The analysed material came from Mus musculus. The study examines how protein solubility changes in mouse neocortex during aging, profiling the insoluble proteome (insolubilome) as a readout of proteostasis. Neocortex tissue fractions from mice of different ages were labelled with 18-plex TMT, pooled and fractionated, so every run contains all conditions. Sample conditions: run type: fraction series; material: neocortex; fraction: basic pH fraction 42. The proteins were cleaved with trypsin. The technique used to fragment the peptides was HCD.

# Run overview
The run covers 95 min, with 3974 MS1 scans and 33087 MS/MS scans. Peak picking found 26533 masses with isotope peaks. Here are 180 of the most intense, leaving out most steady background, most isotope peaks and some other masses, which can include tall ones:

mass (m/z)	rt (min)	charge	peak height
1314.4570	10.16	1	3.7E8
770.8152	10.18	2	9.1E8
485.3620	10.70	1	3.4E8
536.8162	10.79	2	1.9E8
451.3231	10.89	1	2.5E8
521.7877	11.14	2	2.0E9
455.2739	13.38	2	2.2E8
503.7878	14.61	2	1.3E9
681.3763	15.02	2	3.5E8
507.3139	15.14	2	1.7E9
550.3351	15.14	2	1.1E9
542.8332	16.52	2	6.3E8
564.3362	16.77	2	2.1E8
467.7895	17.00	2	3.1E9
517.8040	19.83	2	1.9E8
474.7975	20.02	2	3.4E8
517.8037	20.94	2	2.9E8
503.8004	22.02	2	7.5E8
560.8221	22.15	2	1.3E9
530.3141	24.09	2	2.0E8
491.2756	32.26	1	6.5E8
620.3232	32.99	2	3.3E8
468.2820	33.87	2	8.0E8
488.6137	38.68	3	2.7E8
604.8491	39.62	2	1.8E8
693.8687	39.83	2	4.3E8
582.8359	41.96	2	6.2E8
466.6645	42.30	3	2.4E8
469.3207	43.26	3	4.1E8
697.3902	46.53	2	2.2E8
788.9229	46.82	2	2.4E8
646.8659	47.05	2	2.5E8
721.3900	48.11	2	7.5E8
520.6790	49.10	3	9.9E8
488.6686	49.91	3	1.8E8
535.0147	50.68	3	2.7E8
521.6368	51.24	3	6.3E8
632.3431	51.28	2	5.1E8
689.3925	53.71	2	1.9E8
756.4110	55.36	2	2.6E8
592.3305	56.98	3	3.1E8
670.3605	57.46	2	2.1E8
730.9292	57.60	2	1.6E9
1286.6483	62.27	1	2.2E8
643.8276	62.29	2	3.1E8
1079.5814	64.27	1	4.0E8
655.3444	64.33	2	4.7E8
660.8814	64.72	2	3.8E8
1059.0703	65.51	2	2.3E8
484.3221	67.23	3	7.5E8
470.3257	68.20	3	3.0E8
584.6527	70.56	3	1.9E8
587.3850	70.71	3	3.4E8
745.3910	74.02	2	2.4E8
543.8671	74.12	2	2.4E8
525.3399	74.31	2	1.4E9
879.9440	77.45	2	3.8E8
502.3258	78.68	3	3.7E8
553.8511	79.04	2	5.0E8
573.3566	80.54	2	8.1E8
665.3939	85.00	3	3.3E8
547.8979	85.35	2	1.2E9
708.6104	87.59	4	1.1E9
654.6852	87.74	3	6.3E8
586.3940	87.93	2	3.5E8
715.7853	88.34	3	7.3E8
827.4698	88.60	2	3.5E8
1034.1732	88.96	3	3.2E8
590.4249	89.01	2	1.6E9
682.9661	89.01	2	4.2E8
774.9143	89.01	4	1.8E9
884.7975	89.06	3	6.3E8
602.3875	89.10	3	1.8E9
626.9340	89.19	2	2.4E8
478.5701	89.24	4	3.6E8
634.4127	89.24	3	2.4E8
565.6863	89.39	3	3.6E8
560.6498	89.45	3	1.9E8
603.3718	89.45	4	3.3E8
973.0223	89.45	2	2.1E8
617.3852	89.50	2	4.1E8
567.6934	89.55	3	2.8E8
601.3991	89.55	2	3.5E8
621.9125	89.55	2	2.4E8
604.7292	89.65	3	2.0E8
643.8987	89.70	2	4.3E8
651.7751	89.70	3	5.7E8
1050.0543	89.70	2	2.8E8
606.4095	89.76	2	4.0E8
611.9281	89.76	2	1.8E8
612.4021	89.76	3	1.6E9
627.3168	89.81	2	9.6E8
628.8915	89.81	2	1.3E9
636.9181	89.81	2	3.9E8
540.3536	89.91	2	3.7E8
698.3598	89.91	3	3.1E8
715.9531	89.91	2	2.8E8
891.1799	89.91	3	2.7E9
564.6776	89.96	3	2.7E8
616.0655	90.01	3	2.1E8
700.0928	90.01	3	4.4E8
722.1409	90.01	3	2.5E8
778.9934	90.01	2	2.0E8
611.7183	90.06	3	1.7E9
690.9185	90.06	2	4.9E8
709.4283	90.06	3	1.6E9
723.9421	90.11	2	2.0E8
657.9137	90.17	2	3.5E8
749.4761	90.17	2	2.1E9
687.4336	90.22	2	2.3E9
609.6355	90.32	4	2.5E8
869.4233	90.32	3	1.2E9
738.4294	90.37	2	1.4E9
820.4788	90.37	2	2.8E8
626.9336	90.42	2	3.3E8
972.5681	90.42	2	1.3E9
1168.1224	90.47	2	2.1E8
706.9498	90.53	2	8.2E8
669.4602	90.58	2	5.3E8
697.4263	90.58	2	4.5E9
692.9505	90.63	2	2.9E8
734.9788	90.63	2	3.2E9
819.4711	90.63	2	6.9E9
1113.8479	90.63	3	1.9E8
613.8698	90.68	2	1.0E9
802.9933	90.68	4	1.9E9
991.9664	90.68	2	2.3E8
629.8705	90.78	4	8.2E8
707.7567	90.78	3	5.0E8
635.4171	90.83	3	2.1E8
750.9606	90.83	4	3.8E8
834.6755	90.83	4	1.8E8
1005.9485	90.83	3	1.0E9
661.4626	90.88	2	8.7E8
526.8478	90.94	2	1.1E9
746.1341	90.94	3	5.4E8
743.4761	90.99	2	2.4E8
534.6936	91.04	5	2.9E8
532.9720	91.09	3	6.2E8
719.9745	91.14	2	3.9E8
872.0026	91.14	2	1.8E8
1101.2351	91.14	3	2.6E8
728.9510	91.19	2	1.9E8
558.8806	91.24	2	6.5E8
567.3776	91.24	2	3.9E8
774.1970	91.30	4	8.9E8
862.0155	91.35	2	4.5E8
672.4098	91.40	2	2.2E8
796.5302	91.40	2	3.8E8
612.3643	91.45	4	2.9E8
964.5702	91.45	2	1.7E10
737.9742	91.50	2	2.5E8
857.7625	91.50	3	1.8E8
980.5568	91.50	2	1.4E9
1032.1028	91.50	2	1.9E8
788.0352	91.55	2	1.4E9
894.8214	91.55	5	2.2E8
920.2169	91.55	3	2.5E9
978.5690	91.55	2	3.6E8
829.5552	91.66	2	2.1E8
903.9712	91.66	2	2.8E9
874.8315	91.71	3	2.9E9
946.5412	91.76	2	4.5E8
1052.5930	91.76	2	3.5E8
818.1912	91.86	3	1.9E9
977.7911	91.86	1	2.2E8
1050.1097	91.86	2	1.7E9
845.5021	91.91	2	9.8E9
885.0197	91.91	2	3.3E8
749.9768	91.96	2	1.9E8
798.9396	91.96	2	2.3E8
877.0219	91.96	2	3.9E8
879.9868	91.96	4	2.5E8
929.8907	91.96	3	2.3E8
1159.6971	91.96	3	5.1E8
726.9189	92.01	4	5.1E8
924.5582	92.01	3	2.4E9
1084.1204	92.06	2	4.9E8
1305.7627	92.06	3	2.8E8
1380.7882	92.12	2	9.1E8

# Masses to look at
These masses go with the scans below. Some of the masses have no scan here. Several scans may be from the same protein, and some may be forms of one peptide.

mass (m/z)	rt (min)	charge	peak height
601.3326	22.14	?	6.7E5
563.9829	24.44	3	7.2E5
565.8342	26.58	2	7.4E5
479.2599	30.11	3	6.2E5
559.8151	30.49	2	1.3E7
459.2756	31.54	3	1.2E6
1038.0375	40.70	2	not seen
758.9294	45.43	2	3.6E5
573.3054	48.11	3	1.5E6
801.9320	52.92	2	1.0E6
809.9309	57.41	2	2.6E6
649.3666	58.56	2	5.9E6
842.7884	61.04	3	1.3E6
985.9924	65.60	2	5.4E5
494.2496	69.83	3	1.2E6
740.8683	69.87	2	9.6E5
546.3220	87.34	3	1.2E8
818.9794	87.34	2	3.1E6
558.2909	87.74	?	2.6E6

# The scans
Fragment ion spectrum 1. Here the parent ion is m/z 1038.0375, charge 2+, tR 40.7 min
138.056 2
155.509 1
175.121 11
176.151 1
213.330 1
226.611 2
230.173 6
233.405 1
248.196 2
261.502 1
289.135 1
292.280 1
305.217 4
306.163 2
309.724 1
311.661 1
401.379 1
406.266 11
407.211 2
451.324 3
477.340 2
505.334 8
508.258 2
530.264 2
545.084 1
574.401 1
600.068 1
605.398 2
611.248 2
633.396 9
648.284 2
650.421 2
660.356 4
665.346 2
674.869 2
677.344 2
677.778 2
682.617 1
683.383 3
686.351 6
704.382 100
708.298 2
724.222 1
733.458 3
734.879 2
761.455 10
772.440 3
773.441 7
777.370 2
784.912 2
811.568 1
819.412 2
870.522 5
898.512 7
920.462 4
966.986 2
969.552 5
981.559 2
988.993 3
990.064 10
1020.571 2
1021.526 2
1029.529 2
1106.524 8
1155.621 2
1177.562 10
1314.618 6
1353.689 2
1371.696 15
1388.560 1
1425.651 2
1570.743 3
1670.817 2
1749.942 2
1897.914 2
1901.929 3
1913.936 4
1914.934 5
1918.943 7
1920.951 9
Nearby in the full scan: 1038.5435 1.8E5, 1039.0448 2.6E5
Assigned peaks: y1 +R = 175.121 | y2 +M = 306.163 | y3 +T = 407.211 | y4 +T = 508.258 | y6 +PV = 704.382 | y7 +D = 819.412 | y8 +T = 920.462 | y10 +GE = 1106.524 | y11 +A = 1177.562 | y12 +H = 1314.618 | y14 +QQ = 1570.743 | b1 +[+304.2071]-T = 406.266 | b2 +V = 505.334 | b3 +Q = 633.396 | b4 +Q = 761.455 | b5 +H = 898.512 | b6 +A = 969.552 | b8 +GE = 1155.621 | b10 +TD = 1371.696 | b10^2 = 686.351 | b11^2 +P = 734.879 | y2-NH3 = 289.135 | y13-NH3 = 1425.651 | b10-H2O = 1353.689 | b10-H2O^2 = 677.344 | a2 = 477.340 | a3 = 605.398 | a4 = 733.458 | a5 = 870.522 | precursor-NH3^2 = 1029.529 | whole tag = 305.217
Best match: [+304.2071]-TVQQHAGETDPVTTMR
Probability: 99%
Not ruled out: none in contention
Protein: Hydroxyacylglutathione hydrolase, mitochondrial (Hagh, Q99KB8)

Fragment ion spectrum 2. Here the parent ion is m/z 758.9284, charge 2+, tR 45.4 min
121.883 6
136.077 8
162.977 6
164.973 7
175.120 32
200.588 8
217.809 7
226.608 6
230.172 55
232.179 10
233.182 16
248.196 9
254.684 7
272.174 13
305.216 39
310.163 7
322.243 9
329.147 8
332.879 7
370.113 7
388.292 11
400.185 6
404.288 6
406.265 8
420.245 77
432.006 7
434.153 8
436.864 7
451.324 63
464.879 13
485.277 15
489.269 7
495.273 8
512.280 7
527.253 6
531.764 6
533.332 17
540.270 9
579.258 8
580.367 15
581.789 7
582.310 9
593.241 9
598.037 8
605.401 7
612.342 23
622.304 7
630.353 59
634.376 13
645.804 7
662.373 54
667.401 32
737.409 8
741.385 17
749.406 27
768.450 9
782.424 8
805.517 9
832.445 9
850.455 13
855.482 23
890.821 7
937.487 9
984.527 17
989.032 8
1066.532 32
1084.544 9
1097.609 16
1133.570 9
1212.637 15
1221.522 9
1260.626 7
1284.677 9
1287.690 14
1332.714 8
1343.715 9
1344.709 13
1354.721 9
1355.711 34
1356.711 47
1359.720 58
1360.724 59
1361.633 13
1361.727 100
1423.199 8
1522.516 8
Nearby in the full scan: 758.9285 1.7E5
Assigned peaks: y1 +K[+304.2071] = 451.324 | y2 +E = 580.367 | y3 +S = 667.401 | y4 +T = 768.450 | y5 +S = 855.482 | y6 +E = 984.527 | y7 +L = 1097.609 | b1 +[+304.2071]-D = 420.245 | b2 +L = 533.332 | b3 +E = 662.373 | b4 +S = 749.406 | b5 +T = 850.455 | b6 +S = 937.487 | b7 +E = 1066.532 | b5-H2O = 832.445 | a3 = 634.376 | whole tag = 305.216
Best match: [+304.2071]-DLESTSEK[+304.2071]
Probability: 99%
Not ruled out: none in contention
Protein: Nuclear receptor corepressor 1 (Ncor1, Q60974)

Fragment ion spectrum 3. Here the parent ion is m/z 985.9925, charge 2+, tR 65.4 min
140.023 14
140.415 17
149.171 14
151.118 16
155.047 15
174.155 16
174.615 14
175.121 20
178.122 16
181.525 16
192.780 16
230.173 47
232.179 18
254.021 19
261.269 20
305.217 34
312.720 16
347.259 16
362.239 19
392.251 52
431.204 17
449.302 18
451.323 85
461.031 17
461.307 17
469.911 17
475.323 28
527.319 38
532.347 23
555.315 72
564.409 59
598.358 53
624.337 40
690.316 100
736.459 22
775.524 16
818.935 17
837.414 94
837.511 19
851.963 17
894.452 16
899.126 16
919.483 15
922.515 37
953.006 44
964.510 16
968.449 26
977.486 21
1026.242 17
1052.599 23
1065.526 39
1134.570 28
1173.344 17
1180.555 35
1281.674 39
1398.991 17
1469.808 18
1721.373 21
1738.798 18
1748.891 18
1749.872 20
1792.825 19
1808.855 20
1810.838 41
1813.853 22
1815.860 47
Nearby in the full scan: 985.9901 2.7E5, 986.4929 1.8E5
Assigned peaks: y1 +R = 175.121 | y8 = 837.414 | y10 +LD = 1065.526 | y11 +D = 1180.555 | b1 +[+304.2071]-G = 362.239 | b2 +L = 475.323 | b3 +G = 532.347 | b9 = 1134.570 | precursor-NH3^2 = 977.486 | whole tag = 305.217
Best match: [+304.2071]-GLGSGDDLDSSSLNSSR
Probability: 90%
Not ruled out: none in contention
Protein: E3 ubiquitin-protein ligase RNF34 (Rnf34, Q99KR6)

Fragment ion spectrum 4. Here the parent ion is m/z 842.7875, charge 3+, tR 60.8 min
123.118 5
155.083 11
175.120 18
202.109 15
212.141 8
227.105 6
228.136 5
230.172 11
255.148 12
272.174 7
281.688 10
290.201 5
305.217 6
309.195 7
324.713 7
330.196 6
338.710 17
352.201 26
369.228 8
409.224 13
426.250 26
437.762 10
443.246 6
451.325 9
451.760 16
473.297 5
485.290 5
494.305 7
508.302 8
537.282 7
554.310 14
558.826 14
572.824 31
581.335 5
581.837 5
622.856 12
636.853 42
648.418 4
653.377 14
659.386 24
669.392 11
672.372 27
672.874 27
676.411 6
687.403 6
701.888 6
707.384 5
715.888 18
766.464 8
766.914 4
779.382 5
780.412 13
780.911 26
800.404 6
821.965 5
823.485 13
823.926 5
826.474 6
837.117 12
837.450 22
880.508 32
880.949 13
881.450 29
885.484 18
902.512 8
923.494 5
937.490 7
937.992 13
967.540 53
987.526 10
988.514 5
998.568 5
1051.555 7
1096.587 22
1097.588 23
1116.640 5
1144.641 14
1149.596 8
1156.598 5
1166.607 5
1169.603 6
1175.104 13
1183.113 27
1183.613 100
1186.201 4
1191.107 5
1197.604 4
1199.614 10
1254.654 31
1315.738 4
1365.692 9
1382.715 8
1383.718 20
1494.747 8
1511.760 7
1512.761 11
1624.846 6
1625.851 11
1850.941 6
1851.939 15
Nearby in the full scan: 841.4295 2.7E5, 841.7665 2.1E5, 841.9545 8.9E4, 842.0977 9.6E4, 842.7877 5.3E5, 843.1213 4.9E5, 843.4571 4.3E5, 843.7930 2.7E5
Assigned peaks: y1 +R = 175.120 | y2 +P = 272.174 | y3 +P = 369.228 | y4 +G = 426.250 | y5 +Q = 554.310 | y6 +V = 653.377 | y7 +L = 766.464 | y8 +G = 823.485 | y9 +G = 880.508 | y10 +S = 967.540 | y11 +E = 1096.587 | y12 +S = 1183.613 | y13 +A = 1254.654 | y14 +Q = 1382.715 | y15 +E = 1511.760 | y16 +L = 1624.846 | y18 +PE = 1850.941 | b2^2 +[+304.2071]-TR = 281.688 | b3 +N = 676.411 | b3^2 = 338.710 | b5 +PE = 902.512 | b5^2 = 451.760 | b6^2 +L = 508.302 | b7 +E = 1144.641 | b7^2 = 572.824 | b8^2 +Q = 636.853 | b9^2 +A = 672.372 | b10^2 +S = 715.888 | b11^2 +E = 780.412 | b12^2 +S = 823.926 | b14^2 +GG = 880.949 | b15^2 +L = 937.490 | y2-NH3 = 255.148 | y3-NH3 = 352.201 | y4-NH3 = 409.224 | y5-NH3 = 537.282 | y14-NH3 = 1365.692 | b3-NH3 = 659.386 | b3-NH3^2 = 330.196 | b5-NH3 = 885.484 | b5-NH3^2 = 443.246 | b6-NH3 = 998.568 | a3 = 648.418 | a7 = 1116.640 | precursor-NH3^3 = 837.117 | internal GP = 155.083 | internal PE = 227.105 | internal VQ = 228.136 | whole tag = 305.217 | b9^2 isotope = 672.874 | precursor-NH3^3 isotope = 837.450 | b15^2 isotope = 937.992 | y11 isotope = 1097.588 | y15 isotope = 1512.761 | y16 isotope = 1625.851
Best match: [+304.2071]-TRNPELEQASESGGLVQGPPR
Probability: 99%
Not ruled out: none in contention
Protein: SH3 domain-containing protein 19 (Sh3d19, Q91X43)

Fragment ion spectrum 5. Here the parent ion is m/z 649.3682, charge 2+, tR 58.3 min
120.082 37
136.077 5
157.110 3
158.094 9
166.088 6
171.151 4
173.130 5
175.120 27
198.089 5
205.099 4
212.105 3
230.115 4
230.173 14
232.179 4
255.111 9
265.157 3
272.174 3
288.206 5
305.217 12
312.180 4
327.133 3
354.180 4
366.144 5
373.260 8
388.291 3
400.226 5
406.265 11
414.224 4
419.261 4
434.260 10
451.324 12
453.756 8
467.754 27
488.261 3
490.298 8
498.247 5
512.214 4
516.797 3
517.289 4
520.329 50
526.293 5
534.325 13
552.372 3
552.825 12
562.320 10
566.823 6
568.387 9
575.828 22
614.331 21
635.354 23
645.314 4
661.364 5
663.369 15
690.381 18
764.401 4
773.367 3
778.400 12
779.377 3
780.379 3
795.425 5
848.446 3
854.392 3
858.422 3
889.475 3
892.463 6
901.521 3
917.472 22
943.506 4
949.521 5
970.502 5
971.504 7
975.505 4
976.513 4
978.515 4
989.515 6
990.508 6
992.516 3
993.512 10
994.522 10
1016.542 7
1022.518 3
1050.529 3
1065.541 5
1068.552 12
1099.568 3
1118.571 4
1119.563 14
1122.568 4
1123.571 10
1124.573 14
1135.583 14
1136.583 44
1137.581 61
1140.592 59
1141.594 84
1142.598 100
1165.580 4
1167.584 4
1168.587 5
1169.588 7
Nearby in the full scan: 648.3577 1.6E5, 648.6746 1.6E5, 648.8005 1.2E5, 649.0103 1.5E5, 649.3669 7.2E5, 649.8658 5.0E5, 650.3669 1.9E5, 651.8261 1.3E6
Assigned peaks: y1 +F = 166.088 | y2 +V = 265.157 | y4 +RV = 520.329 | y5 +D = 635.354 | y6 +E = 764.401 | y7 +Q = 892.463 | b1 +[+304.2071]-T = 406.265 | b2 +Q = 534.325 | b3 +E = 663.369 | b4 +D = 778.400 | b5^2 +R = 467.754 | b6^2 +V = 517.289 | b7^2 +V = 566.823 | b5-NH3 = 917.472 | b6-NH3 = 1016.542 | Imm-F = 120.082 | whole tag = 305.217
Best match: [+304.2071]-TQEDRVVF
Probability: 90%
Not ruled out: none in contention
Protein: Cholesterol transporter ABCA5 (Abca5, Q8K448)

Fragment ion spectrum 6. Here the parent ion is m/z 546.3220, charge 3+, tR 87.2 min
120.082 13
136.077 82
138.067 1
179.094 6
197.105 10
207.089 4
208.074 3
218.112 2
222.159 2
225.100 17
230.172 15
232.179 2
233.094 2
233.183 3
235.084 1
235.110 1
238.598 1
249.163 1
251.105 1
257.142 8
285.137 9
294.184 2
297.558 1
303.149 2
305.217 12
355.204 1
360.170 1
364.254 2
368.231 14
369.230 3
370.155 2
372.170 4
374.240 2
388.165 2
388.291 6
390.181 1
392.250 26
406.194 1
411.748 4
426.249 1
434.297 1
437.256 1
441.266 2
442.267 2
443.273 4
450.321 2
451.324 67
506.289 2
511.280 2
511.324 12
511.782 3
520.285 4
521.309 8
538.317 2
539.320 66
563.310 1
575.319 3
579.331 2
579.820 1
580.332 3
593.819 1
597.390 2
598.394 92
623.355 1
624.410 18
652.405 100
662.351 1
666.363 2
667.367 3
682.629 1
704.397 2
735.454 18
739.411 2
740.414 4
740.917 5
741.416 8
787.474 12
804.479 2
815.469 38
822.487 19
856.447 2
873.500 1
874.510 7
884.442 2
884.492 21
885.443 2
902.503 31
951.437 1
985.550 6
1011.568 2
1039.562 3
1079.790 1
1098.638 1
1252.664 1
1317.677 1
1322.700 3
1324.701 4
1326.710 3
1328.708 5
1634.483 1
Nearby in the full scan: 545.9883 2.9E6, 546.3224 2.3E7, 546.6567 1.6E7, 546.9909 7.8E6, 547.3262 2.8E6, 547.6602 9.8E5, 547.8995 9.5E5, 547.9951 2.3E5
Assigned peaks: y1 +K[+304.2071] = 451.324 | y2 +F = 598.394 | y3 +H = 735.454 | y3^2 = 368.231 | y4 +S = 822.487 | y4^2 = 411.748 | y5 +Y = 985.550 | y6 +L = 1098.638 | y7^2 +F = 623.355 | b1 +[+304.2071]-S = 392.250 | b2 +F = 539.320 | b3 +L = 652.405 | b4 +Y = 815.469 | b5 +S = 902.503 | b6 +H = 1039.562 | b6^2 = 520.285 | b7^2 +F = 593.819 | y1-NH3 = 434.297 | y4-H2O = 804.479 | b2-H2O = 521.309 | b5-H2O = 884.492 | b6-H2O^2 = 511.280 | a1 = 364.254 | a2 = 511.324 | a3 = 624.410 | a4 = 787.474 | a5 = 874.510 | a6 = 1011.568 | internal SH-CO = 197.105 | internal SH-H2O = 207.089 | internal SH = 225.100 | internal YS-H2O = 233.094 | internal YS = 251.105 | internal HF-CO = 257.142 | internal HF = 285.137 | internal YSH-H2O = 370.155 | internal SHF = 372.170 | internal YSH = 388.165 | Imm-F = 120.082 | Imm-Y = 136.077 | whole tag = 305.217
Best match: [+304.2071]-SFLYSHFK[+304.2071]
Probability: 99%
Not ruled out: none in contention
Protein: Leukotriene A-4 hydrolase (Lta4h, P24527)

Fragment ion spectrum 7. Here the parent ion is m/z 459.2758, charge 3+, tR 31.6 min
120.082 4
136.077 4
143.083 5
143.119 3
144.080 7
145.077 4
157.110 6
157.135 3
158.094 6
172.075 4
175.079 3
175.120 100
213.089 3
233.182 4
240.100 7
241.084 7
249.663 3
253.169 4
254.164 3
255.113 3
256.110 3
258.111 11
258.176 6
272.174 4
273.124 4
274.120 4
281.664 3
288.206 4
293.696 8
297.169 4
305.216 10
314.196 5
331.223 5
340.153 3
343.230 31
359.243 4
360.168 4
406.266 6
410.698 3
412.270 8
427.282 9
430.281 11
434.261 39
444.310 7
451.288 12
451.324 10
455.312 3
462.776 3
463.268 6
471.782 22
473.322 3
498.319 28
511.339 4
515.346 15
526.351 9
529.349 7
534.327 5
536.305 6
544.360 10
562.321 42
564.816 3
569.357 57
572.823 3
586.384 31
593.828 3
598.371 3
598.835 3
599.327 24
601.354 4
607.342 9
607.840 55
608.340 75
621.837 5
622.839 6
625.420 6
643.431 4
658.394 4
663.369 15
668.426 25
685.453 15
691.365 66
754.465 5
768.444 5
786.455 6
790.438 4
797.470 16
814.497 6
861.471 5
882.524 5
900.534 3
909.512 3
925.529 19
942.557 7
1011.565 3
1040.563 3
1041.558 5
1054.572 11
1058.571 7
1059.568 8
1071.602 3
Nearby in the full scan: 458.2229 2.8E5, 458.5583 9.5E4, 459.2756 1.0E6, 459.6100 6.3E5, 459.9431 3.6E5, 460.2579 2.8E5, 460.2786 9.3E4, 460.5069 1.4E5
Assigned peaks: y1 +R = 175.120 | y2 +R = 331.223 | y3 +L = 444.310 | y4 +A = 515.346 | y4^2 = 258.176 | y5 +A = 586.384 | y5^2 = 293.696 | y6 +V = 685.453 | y6^2 = 343.230 | y7 +E = 814.497 | y8 +Q = 942.557 | y8^2 = 471.782 | b1 +[+304.2071]-E = 434.261 | b2 +Q = 562.321 | b3 +E = 691.365 | b4 +V = 790.438 | b5 +A = 861.471 | b8^2 +ALR = 601.354 | y1-H2O = 157.110 | y1-NH3 = 158.094 | y2-NH3 = 314.196 | y3-NH3 = 427.282 | y4-NH3 = 498.319 | y4-NH3^2 = 249.663 | y5-NH3 = 569.357 | y6-NH3 = 668.426 | y7-NH3 = 797.470 | y8-NH3 = 925.529 | y8-H2O^2 = 462.776 | y8-NH3^2 = 463.268 | a1 = 406.266 | a2 = 534.327 | a3 = 663.369 | internal AA = 143.083 | internal QE-H2O = 240.100 | internal QE = 258.111 | internal AALR = 412.270 | whole tag = 305.216
Best match: [+304.2071]-EQEVAALRR
Probability: 99%
Not ruled out: none in contention
Protein: Leucine zipper putative tumor suppressor 3 (Lzts3, A2AHG0)

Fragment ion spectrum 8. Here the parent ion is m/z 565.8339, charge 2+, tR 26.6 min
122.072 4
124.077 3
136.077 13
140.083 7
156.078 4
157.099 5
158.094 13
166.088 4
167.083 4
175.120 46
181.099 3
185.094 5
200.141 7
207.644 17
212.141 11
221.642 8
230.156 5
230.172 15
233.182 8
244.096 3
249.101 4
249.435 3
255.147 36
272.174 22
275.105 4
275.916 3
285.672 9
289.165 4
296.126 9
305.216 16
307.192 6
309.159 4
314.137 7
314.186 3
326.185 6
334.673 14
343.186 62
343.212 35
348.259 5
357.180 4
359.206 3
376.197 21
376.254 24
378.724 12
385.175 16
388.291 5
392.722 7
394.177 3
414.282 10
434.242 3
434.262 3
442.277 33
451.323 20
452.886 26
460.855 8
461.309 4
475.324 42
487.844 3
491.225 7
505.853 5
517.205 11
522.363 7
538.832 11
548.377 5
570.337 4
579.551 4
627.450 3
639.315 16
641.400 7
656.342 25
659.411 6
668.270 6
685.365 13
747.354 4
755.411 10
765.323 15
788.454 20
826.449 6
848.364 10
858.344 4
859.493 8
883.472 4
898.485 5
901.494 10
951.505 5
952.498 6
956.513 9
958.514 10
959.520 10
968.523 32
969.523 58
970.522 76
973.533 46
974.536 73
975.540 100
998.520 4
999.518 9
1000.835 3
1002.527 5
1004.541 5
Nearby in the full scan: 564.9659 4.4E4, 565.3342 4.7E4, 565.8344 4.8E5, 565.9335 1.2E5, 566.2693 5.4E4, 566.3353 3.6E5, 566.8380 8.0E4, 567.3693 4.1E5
Assigned peaks: y1 +R = 175.120 | y2 +P = 272.174 | y3 +A = 343.212 | y6 +PSE = 656.342 | y7 +V = 755.411 | b1 +[+304.2071]-A = 376.254 | b2 +V = 475.324 | b4 +PS = 659.411 | b5 +E = 788.454 | b6 +A = 859.493 | y1-NH3 = 158.094 | y2-NH3 = 255.147 | y3-NH3 = 326.185 | y6-NH3 = 639.315 | b4-H2O = 641.400 | a1 = 348.259 | internal PSE-H2O = 296.126 | internal PSE = 314.137 | internal PSEA = 385.175 | whole tag = 305.216
Best match: [+304.2071]-AVPSEAPR
Probability: 99%
Not ruled out: none in contention
Protein: Leucine zipper protein 1 (Luzp1, Q8R4U7)

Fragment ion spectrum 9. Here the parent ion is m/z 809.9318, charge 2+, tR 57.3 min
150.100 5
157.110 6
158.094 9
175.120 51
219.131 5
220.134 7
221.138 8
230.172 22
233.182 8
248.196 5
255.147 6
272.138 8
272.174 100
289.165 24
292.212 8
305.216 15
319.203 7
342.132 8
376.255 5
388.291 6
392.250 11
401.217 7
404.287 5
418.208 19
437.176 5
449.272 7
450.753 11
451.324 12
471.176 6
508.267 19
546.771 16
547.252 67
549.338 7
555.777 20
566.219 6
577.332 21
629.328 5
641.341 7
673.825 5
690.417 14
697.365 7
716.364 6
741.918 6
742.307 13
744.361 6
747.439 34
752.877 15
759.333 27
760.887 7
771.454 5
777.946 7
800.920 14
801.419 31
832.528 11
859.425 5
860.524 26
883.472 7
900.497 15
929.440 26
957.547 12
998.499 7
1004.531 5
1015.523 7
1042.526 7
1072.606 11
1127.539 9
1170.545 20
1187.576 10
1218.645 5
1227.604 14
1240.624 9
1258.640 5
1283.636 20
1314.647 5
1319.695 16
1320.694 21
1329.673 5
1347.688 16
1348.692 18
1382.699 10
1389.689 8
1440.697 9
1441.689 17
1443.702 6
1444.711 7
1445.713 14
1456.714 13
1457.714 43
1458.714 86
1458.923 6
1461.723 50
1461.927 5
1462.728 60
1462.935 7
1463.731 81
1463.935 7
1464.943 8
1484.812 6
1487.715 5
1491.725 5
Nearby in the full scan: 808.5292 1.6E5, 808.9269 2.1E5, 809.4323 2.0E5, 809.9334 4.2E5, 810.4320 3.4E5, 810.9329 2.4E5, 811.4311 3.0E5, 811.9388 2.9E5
Assigned peaks: y1 +R = 175.120 | y2 +N = 289.165 | y3 +E = 418.208 | y4 +E = 547.252 | y6 +PD = 759.333 | y8 +GL = 929.440 | y9 +L = 1042.526 | y11 +GQ = 1227.604 | b1 +[+304.2071]-S = 392.250 | b2 +G = 449.272 | b3 +Q = 577.332 | b4 +L = 690.417 | b5 +G = 747.439 | b6 +L = 860.524 | b8 +PD = 1072.606 | y1-H2O = 157.110 | y1-NH3 = 158.094 | y2-NH3 = 272.138 | y6-NH3 = 742.307 | a3 = 549.338 | a6 = 832.528 | precursor-H2O^2 = 800.920 | precursor-NH3^2 = 801.419 | internal PDE = 342.132 | internal PDEE = 471.176 | whole tag = 305.216
Best match: [+304.2071]-SGQLGLPDEENR
Probability: 99%
Not ruled out: none in contention
Protein: Secretogranin-2 (Scg2, Q03517)

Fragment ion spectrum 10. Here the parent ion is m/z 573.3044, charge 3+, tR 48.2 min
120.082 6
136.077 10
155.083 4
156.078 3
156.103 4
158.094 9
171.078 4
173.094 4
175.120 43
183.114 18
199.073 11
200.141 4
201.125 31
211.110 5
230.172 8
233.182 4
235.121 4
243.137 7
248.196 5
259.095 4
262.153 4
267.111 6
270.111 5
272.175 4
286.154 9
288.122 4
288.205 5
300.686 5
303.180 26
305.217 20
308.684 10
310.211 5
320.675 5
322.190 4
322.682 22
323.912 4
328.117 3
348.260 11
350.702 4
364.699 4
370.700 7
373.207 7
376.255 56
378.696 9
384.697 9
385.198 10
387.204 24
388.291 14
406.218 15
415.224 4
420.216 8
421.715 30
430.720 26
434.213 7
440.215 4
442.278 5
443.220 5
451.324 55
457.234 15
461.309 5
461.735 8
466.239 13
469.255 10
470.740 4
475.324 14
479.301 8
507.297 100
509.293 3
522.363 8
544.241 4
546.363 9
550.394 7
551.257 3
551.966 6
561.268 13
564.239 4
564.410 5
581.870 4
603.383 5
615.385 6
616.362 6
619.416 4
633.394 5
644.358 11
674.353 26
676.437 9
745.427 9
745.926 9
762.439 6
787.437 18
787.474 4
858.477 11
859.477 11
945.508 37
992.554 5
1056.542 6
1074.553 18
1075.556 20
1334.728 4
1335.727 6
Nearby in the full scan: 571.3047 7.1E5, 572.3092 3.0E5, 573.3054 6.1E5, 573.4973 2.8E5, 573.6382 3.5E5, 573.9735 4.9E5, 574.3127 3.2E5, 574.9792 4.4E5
Assigned peaks: y1 +R = 175.120 | y2 +Q = 303.180 | y4 +EE = 561.268 | y5 +L = 674.353 | y6 +L = 787.437 | y7 +A = 858.477 | y8 +S = 945.508 | y9 +E = 1074.553 | b1 +[+304.2071]-A = 376.255 | b2 +M = 507.297 | b3 +H = 644.358 | b3^2 = 322.682 | b4^2 +E = 387.204 | b5^2 +S = 430.720 | b6^2 +A = 466.239 | y1-NH3 = 158.094 | y2-NH3 = 286.154 | y4-NH3 = 544.241 | y9-H2O = 1056.542 | b5-H2O^2 = 421.715 | b6-H2O^2 = 457.234 | a1 = 348.260 | a2 = 479.301 | a3 = 616.362 | internal LE = 243.137 | internal EE = 259.095 | internal HE = 267.111 | internal ESA-H2O = 270.111 | internal ESA = 288.122 | whole tag = 305.217 | y7 isotope = 859.477 | y9 isotope = 1075.556
Best match: [+304.2071]-AMHESALLEEQR
Probability: 99%
Not ruled out: none in contention
Protein: Nuclear receptor corepressor 1 (Ncor1, Q60974)

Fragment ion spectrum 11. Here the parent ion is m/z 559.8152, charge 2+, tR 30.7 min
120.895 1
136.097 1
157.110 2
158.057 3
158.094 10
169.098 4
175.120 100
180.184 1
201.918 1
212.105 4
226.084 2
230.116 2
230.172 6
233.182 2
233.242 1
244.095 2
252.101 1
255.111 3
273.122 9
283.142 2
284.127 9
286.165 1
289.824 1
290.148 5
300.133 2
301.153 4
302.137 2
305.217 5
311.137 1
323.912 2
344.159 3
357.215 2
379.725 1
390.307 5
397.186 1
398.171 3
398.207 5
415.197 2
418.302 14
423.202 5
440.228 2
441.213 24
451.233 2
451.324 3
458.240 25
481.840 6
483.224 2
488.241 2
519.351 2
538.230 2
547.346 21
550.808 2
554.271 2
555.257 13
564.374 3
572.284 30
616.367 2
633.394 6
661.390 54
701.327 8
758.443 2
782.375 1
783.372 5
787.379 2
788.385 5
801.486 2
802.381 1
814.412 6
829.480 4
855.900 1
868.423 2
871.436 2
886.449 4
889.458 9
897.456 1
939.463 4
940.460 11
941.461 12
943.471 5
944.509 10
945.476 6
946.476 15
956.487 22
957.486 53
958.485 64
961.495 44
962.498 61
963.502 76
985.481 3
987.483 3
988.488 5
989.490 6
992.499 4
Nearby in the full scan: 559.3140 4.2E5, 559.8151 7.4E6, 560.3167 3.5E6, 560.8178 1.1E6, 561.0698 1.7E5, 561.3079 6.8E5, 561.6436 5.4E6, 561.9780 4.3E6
Assigned peaks: y1 +R = 175.120 | y2 +D = 290.148 | y4 +PA = 458.240 | y5 +N = 572.284 | y6 +E = 701.327 | b1 +[+304.2071]-L = 418.302 | b2 +E = 547.346 | b3 +N = 661.390 | b4 +P = 758.443 | b5 +A = 829.480 | b6 +D = 944.509 | y1-H2O = 157.110 | y1-NH3 = 158.094 | y2-NH3 = 273.122 | y3-NH3 = 344.159 | y4-H2O = 440.228 | y4-NH3 = 441.213 | y5-H2O = 554.271 | y5-NH3 = 555.257 | a1 = 390.307 | a2 = 519.351 | a3 = 633.394 | a5 = 801.486 | precursor-H2O^2 = 550.808 | internal NPA = 283.142 | internal PAD = 284.127 | internal NPAD = 398.171 | whole tag = 305.217
Best match: [+304.2071]-LENPADR
Probability: 99%
Not ruled out: none in contention
Protein: SLIT-ROBO Rho GTPase-activating protein 3 (Srgap3, Q812A2)

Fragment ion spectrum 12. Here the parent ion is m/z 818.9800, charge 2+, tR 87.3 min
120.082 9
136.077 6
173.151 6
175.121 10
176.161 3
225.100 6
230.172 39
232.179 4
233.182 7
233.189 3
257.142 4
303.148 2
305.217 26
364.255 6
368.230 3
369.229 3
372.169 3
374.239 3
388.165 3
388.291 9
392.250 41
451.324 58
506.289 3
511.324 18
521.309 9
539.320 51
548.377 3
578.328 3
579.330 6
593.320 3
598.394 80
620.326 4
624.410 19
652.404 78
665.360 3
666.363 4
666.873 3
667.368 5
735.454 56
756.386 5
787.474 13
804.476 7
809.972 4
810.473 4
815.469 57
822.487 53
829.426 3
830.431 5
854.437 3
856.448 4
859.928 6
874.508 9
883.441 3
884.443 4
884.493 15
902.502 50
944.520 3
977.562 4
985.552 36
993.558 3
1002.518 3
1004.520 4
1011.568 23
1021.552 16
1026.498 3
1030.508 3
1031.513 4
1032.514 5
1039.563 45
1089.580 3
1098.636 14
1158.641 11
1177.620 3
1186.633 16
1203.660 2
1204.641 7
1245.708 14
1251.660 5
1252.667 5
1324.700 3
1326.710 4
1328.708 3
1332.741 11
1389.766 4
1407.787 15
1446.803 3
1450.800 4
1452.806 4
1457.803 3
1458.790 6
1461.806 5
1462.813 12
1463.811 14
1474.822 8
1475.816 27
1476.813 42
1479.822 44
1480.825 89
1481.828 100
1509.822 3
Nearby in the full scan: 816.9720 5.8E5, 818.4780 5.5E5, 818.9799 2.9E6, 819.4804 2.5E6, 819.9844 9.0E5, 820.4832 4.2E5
Same neutral mass as scan 6, at another charge and at about the same time. Shared peaks include scan 6's b5, b6, y1, y2, y3, y4, y5 and y6.
Assigned peaks: y1 +K[+304.2071] = 451.324 | y2 +F = 598.394 | y3 +H = 735.454 | y4 +S = 822.487 | y5 +Y = 985.552 | y6 +L = 1098.636 | y7 +F = 1245.708 | b1 +[+304.2071]-S = 392.250 | b2 +F = 539.320 | b3 +L = 652.404 | b4 +Y = 815.469 | b5 +S = 902.502 | b6 +H = 1039.563 | b7 +F = 1186.633 | y4-H2O = 804.476 | b2-H2O = 521.309 | b5-H2O = 884.493 | b6-H2O = 1021.552 | a1 = 364.255 | a2 = 511.324 | a3 = 624.410 | a4 = 787.474 | a5 = 874.508 | a6 = 1011.568 | a7 = 1158.641 | precursor-H2O^2 = 809.972 | internal SH = 225.100 | internal SHF = 372.169 | internal YSH = 388.165 | Imm-F = 120.082 | Imm-Y = 136.077 | whole tag = 305.217 | precursor-H2O^2 isotope = 810.473
Best match: [+304.2071]-SFLYSHFK[+304.2071]
Probability: 99%
Not ruled out: none in contention
Protein: Leukotriene A-4 hydrolase (Lta4h, P24527)

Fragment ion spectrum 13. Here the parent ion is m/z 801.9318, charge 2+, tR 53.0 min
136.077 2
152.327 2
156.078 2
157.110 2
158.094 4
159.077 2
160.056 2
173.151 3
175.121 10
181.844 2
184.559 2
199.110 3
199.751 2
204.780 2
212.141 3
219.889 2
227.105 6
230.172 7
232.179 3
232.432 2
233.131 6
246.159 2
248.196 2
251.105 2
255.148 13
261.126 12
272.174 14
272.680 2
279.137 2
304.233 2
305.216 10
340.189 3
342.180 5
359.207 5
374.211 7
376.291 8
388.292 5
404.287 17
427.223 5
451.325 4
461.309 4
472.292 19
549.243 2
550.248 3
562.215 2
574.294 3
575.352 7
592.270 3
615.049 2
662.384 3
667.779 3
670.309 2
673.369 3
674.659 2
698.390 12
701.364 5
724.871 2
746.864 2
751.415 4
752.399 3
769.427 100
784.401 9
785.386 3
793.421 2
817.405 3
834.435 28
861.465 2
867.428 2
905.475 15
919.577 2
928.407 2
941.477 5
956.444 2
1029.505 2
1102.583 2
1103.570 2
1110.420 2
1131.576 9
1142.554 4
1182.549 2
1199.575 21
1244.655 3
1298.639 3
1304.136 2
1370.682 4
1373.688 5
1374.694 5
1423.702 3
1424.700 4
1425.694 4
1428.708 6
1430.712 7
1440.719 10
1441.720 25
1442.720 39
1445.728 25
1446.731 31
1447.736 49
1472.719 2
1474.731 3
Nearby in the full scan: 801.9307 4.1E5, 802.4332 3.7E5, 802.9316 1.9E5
Assigned peaks: y1 +R = 175.121 | y2 +P = 272.174 | y3 +S = 359.207 | y4 +L = 472.292 | y6 +PE = 698.390 | y7 +A = 769.427 | y9 +GD = 941.477 | y11 +NS = 1142.554 | y12 +G = 1199.575 | b1 +[+304.2071]-V = 404.287 | b2 +G = 461.309 | b3 +N = 575.352 | b4 +S = 662.384 | b6 +GD = 834.435 | b7 +A = 905.475 | b9 +PE = 1131.576 | b10 +L = 1244.655 | y1-H2O = 157.110 | y1-NH3 = 158.094 | y2-NH3 = 255.148 | y3-NH3 = 342.180 | y7-H2O = 751.415 | y7-NH3 = 752.399 | y8-NH3 = 867.428 | y12-NH3 = 1182.549 | b6-NH3 = 817.405 | a1 = 376.291 | a9 = 1103.570 | precursor-NH3^2 = 793.421 | internal PE-CO = 199.110 | internal PE = 227.105 | internal PEL = 340.189 | internal PELS = 427.223 | whole tag = 305.216
Best match: [+304.2071]-VGNSGDAPELSPR
Probability: 99%
Not ruled out: none in contention
Protein: Leucine zipper protein 1 (Luzp1, Q8R4U7)

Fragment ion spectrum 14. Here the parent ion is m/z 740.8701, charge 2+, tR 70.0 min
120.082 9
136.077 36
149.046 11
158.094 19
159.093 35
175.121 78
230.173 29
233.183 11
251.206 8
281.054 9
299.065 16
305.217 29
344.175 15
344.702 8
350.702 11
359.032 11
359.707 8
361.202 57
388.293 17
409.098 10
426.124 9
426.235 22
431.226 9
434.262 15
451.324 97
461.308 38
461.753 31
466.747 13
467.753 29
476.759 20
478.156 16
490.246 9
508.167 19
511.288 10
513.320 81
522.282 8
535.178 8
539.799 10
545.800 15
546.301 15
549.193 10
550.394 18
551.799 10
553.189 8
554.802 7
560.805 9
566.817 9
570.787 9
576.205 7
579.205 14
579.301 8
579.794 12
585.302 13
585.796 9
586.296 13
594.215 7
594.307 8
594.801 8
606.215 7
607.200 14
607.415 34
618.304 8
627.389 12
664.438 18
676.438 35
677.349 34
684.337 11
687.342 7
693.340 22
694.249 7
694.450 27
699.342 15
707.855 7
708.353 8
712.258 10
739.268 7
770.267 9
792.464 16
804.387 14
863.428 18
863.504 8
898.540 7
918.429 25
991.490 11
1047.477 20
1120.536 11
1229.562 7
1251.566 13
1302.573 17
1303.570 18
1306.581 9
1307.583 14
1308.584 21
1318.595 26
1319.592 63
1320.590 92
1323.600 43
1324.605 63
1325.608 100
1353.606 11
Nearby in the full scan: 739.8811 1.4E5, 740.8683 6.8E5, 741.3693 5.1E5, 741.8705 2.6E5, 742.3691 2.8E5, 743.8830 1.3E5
Assigned peaks: y1 +R = 175.121 | y2 +W = 361.202 | y3 +E = 490.246 | y4 +Q = 618.304 | y5 +W = 804.387 | y6 +N = 918.429 | y7 +E = 1047.477 | b1 +[+304.2071]-E = 434.262 | b3 +EN = 677.349 | b4 +W = 863.428 | b5 +Q = 991.490 | b6 +E = 1120.536 | y1-NH3 = 158.094 | y2-NH3 = 344.175 | Imm-W = 159.093 | whole tag = 305.217
Best match: [+304.2071]-EENWQEWR
Probability: 99%
Not ruled out: none in contention
Protein: G kinase-anchoring protein 1 (Gkap1, Q9JMB0)

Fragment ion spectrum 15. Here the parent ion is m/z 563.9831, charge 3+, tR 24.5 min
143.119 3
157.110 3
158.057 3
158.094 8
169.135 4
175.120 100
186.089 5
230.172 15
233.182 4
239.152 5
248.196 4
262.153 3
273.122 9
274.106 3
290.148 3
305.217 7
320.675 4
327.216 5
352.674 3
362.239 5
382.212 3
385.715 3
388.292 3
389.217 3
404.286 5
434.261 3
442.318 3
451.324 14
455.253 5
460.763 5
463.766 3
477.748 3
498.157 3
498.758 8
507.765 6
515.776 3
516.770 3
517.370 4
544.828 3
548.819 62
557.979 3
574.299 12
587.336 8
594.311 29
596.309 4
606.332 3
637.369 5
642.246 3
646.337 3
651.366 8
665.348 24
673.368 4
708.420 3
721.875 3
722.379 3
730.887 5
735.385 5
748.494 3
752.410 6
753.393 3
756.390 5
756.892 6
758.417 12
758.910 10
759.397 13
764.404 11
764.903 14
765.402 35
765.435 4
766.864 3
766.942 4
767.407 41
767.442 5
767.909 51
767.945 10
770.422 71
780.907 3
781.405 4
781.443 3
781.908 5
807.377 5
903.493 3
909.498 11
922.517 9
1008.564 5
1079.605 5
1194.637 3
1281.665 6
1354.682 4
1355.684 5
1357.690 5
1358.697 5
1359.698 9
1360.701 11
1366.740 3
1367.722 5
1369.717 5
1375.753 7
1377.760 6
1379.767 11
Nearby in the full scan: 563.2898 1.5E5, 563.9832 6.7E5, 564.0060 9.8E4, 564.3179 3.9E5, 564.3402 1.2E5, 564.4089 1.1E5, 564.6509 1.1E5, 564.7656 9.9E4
Assigned peaks: y1 +R = 175.120 | y2 +D = 290.148 | y3 +V = 389.217 | y5 +GQ = 574.299 | y6 +V = 673.368 | y7 +P = 770.422 | y7^2 = 385.715 | y8^2 +R = 463.766 | y10^2 +AV = 548.819 | y11^2 +D = 606.332 | b3 +[+304.2071]-SSD = 594.311 | b4 +A = 665.348 | b6^2 +VR = 460.763 | b9^2 +PVG = 587.336 | b10^2 +Q = 651.366 | b12^2 +VD = 758.417 | y1-H2O = 157.110 | y1-NH3 = 158.094 | y2-NH3 = 273.122 | y7-H2O = 752.410 | y7-NH3 = 753.393 | y8-NH3 = 909.498 | y8-NH3^2 = 455.253 | y9-NH3 = 1008.564 | y10-NH3 = 1079.605 | y11-NH3 = 1194.637 | y12-NH3 = 1281.665 | b6-NH3 = 903.493 | precursor-H2O^3 = 557.979 | internal GQ = 186.089 | internal SDA = 274.106 | internal AVR = 327.216 | internal PVGQ = 382.212 | internal PVGQVD = 596.309 | whole tag = 305.217
Best match: [+304.2071]-SSDAVRPVGQVDR
Probability: 99%
Not ruled out: none in contention
Protein: KICSTOR complex protein SZT2 (Szt2, A2A9C3)

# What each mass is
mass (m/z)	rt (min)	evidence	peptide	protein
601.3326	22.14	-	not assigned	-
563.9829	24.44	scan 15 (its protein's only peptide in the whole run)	[+304.2071]-SSDAVRPVGQVDR	Szt2 (rests on one peptide)
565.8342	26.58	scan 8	[+304.2071]-AVPSEAPR	Luzp1
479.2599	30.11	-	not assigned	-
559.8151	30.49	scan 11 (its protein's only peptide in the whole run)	[+304.2071]-LENPADR	Srgap3 (rests on one peptide)
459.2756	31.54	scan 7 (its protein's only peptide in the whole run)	[+304.2071]-EQEVAALRR	Lzts3 (rests on one peptide)
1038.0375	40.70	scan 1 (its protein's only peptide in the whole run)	[+304.2071]-TVQQHAGETDPVTTMR	Hagh (rests on one peptide)
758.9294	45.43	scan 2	[+304.2071]-DLESTSEK[+304.2071]	Ncor1
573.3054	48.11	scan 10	[+304.2071]-AMHESALLEEQR	Ncor1
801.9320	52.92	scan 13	[+304.2071]-VGNSGDAPELSPR	Luzp1
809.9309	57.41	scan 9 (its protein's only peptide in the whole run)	[+304.2071]-SGQLGLPDEENR	Scg2 (rests on one peptide)
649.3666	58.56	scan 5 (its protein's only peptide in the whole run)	[+304.2071]-TQEDRVVF	Abca5 (rests on one peptide)
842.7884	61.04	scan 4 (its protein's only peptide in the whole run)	[+304.2071]-TRNPELEQASESGGLVQGPPR	Sh3d19 (rests on one peptide)
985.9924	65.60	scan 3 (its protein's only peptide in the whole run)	[+304.2071]-GLGSGDDLDSSSLNSSR	Rnf34 (rests on one peptide)
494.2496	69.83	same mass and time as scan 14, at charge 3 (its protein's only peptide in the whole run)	[+304.2071]-EENWQEWR	Gkap1 (rests on one peptide)
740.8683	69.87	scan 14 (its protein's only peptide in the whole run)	[+304.2071]-EENWQEWR	Gkap1 (rests on one peptide)
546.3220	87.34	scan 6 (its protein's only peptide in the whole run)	[+304.2071]-SFLYSHFK[+304.2071]	Lta4h (rests on one peptide)
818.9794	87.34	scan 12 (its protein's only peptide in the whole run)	[+304.2071]-SFLYSHFK[+304.2071]	Lta4h (rests on one peptide)
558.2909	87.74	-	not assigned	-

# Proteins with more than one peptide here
- Scans 2 and 10: 2 peptides of Nuclear receptor corepressor 1 (Ncor1, Q60974). These scans cover residues 859-866 and 978-989 of its 2453 residues.
- Scans 8 and 13: 2 peptides of Leucine zipper protein 1 (Luzp1, Q8R4U7). These scans cover residues 809-816 and 972-984 of its 1068 residues.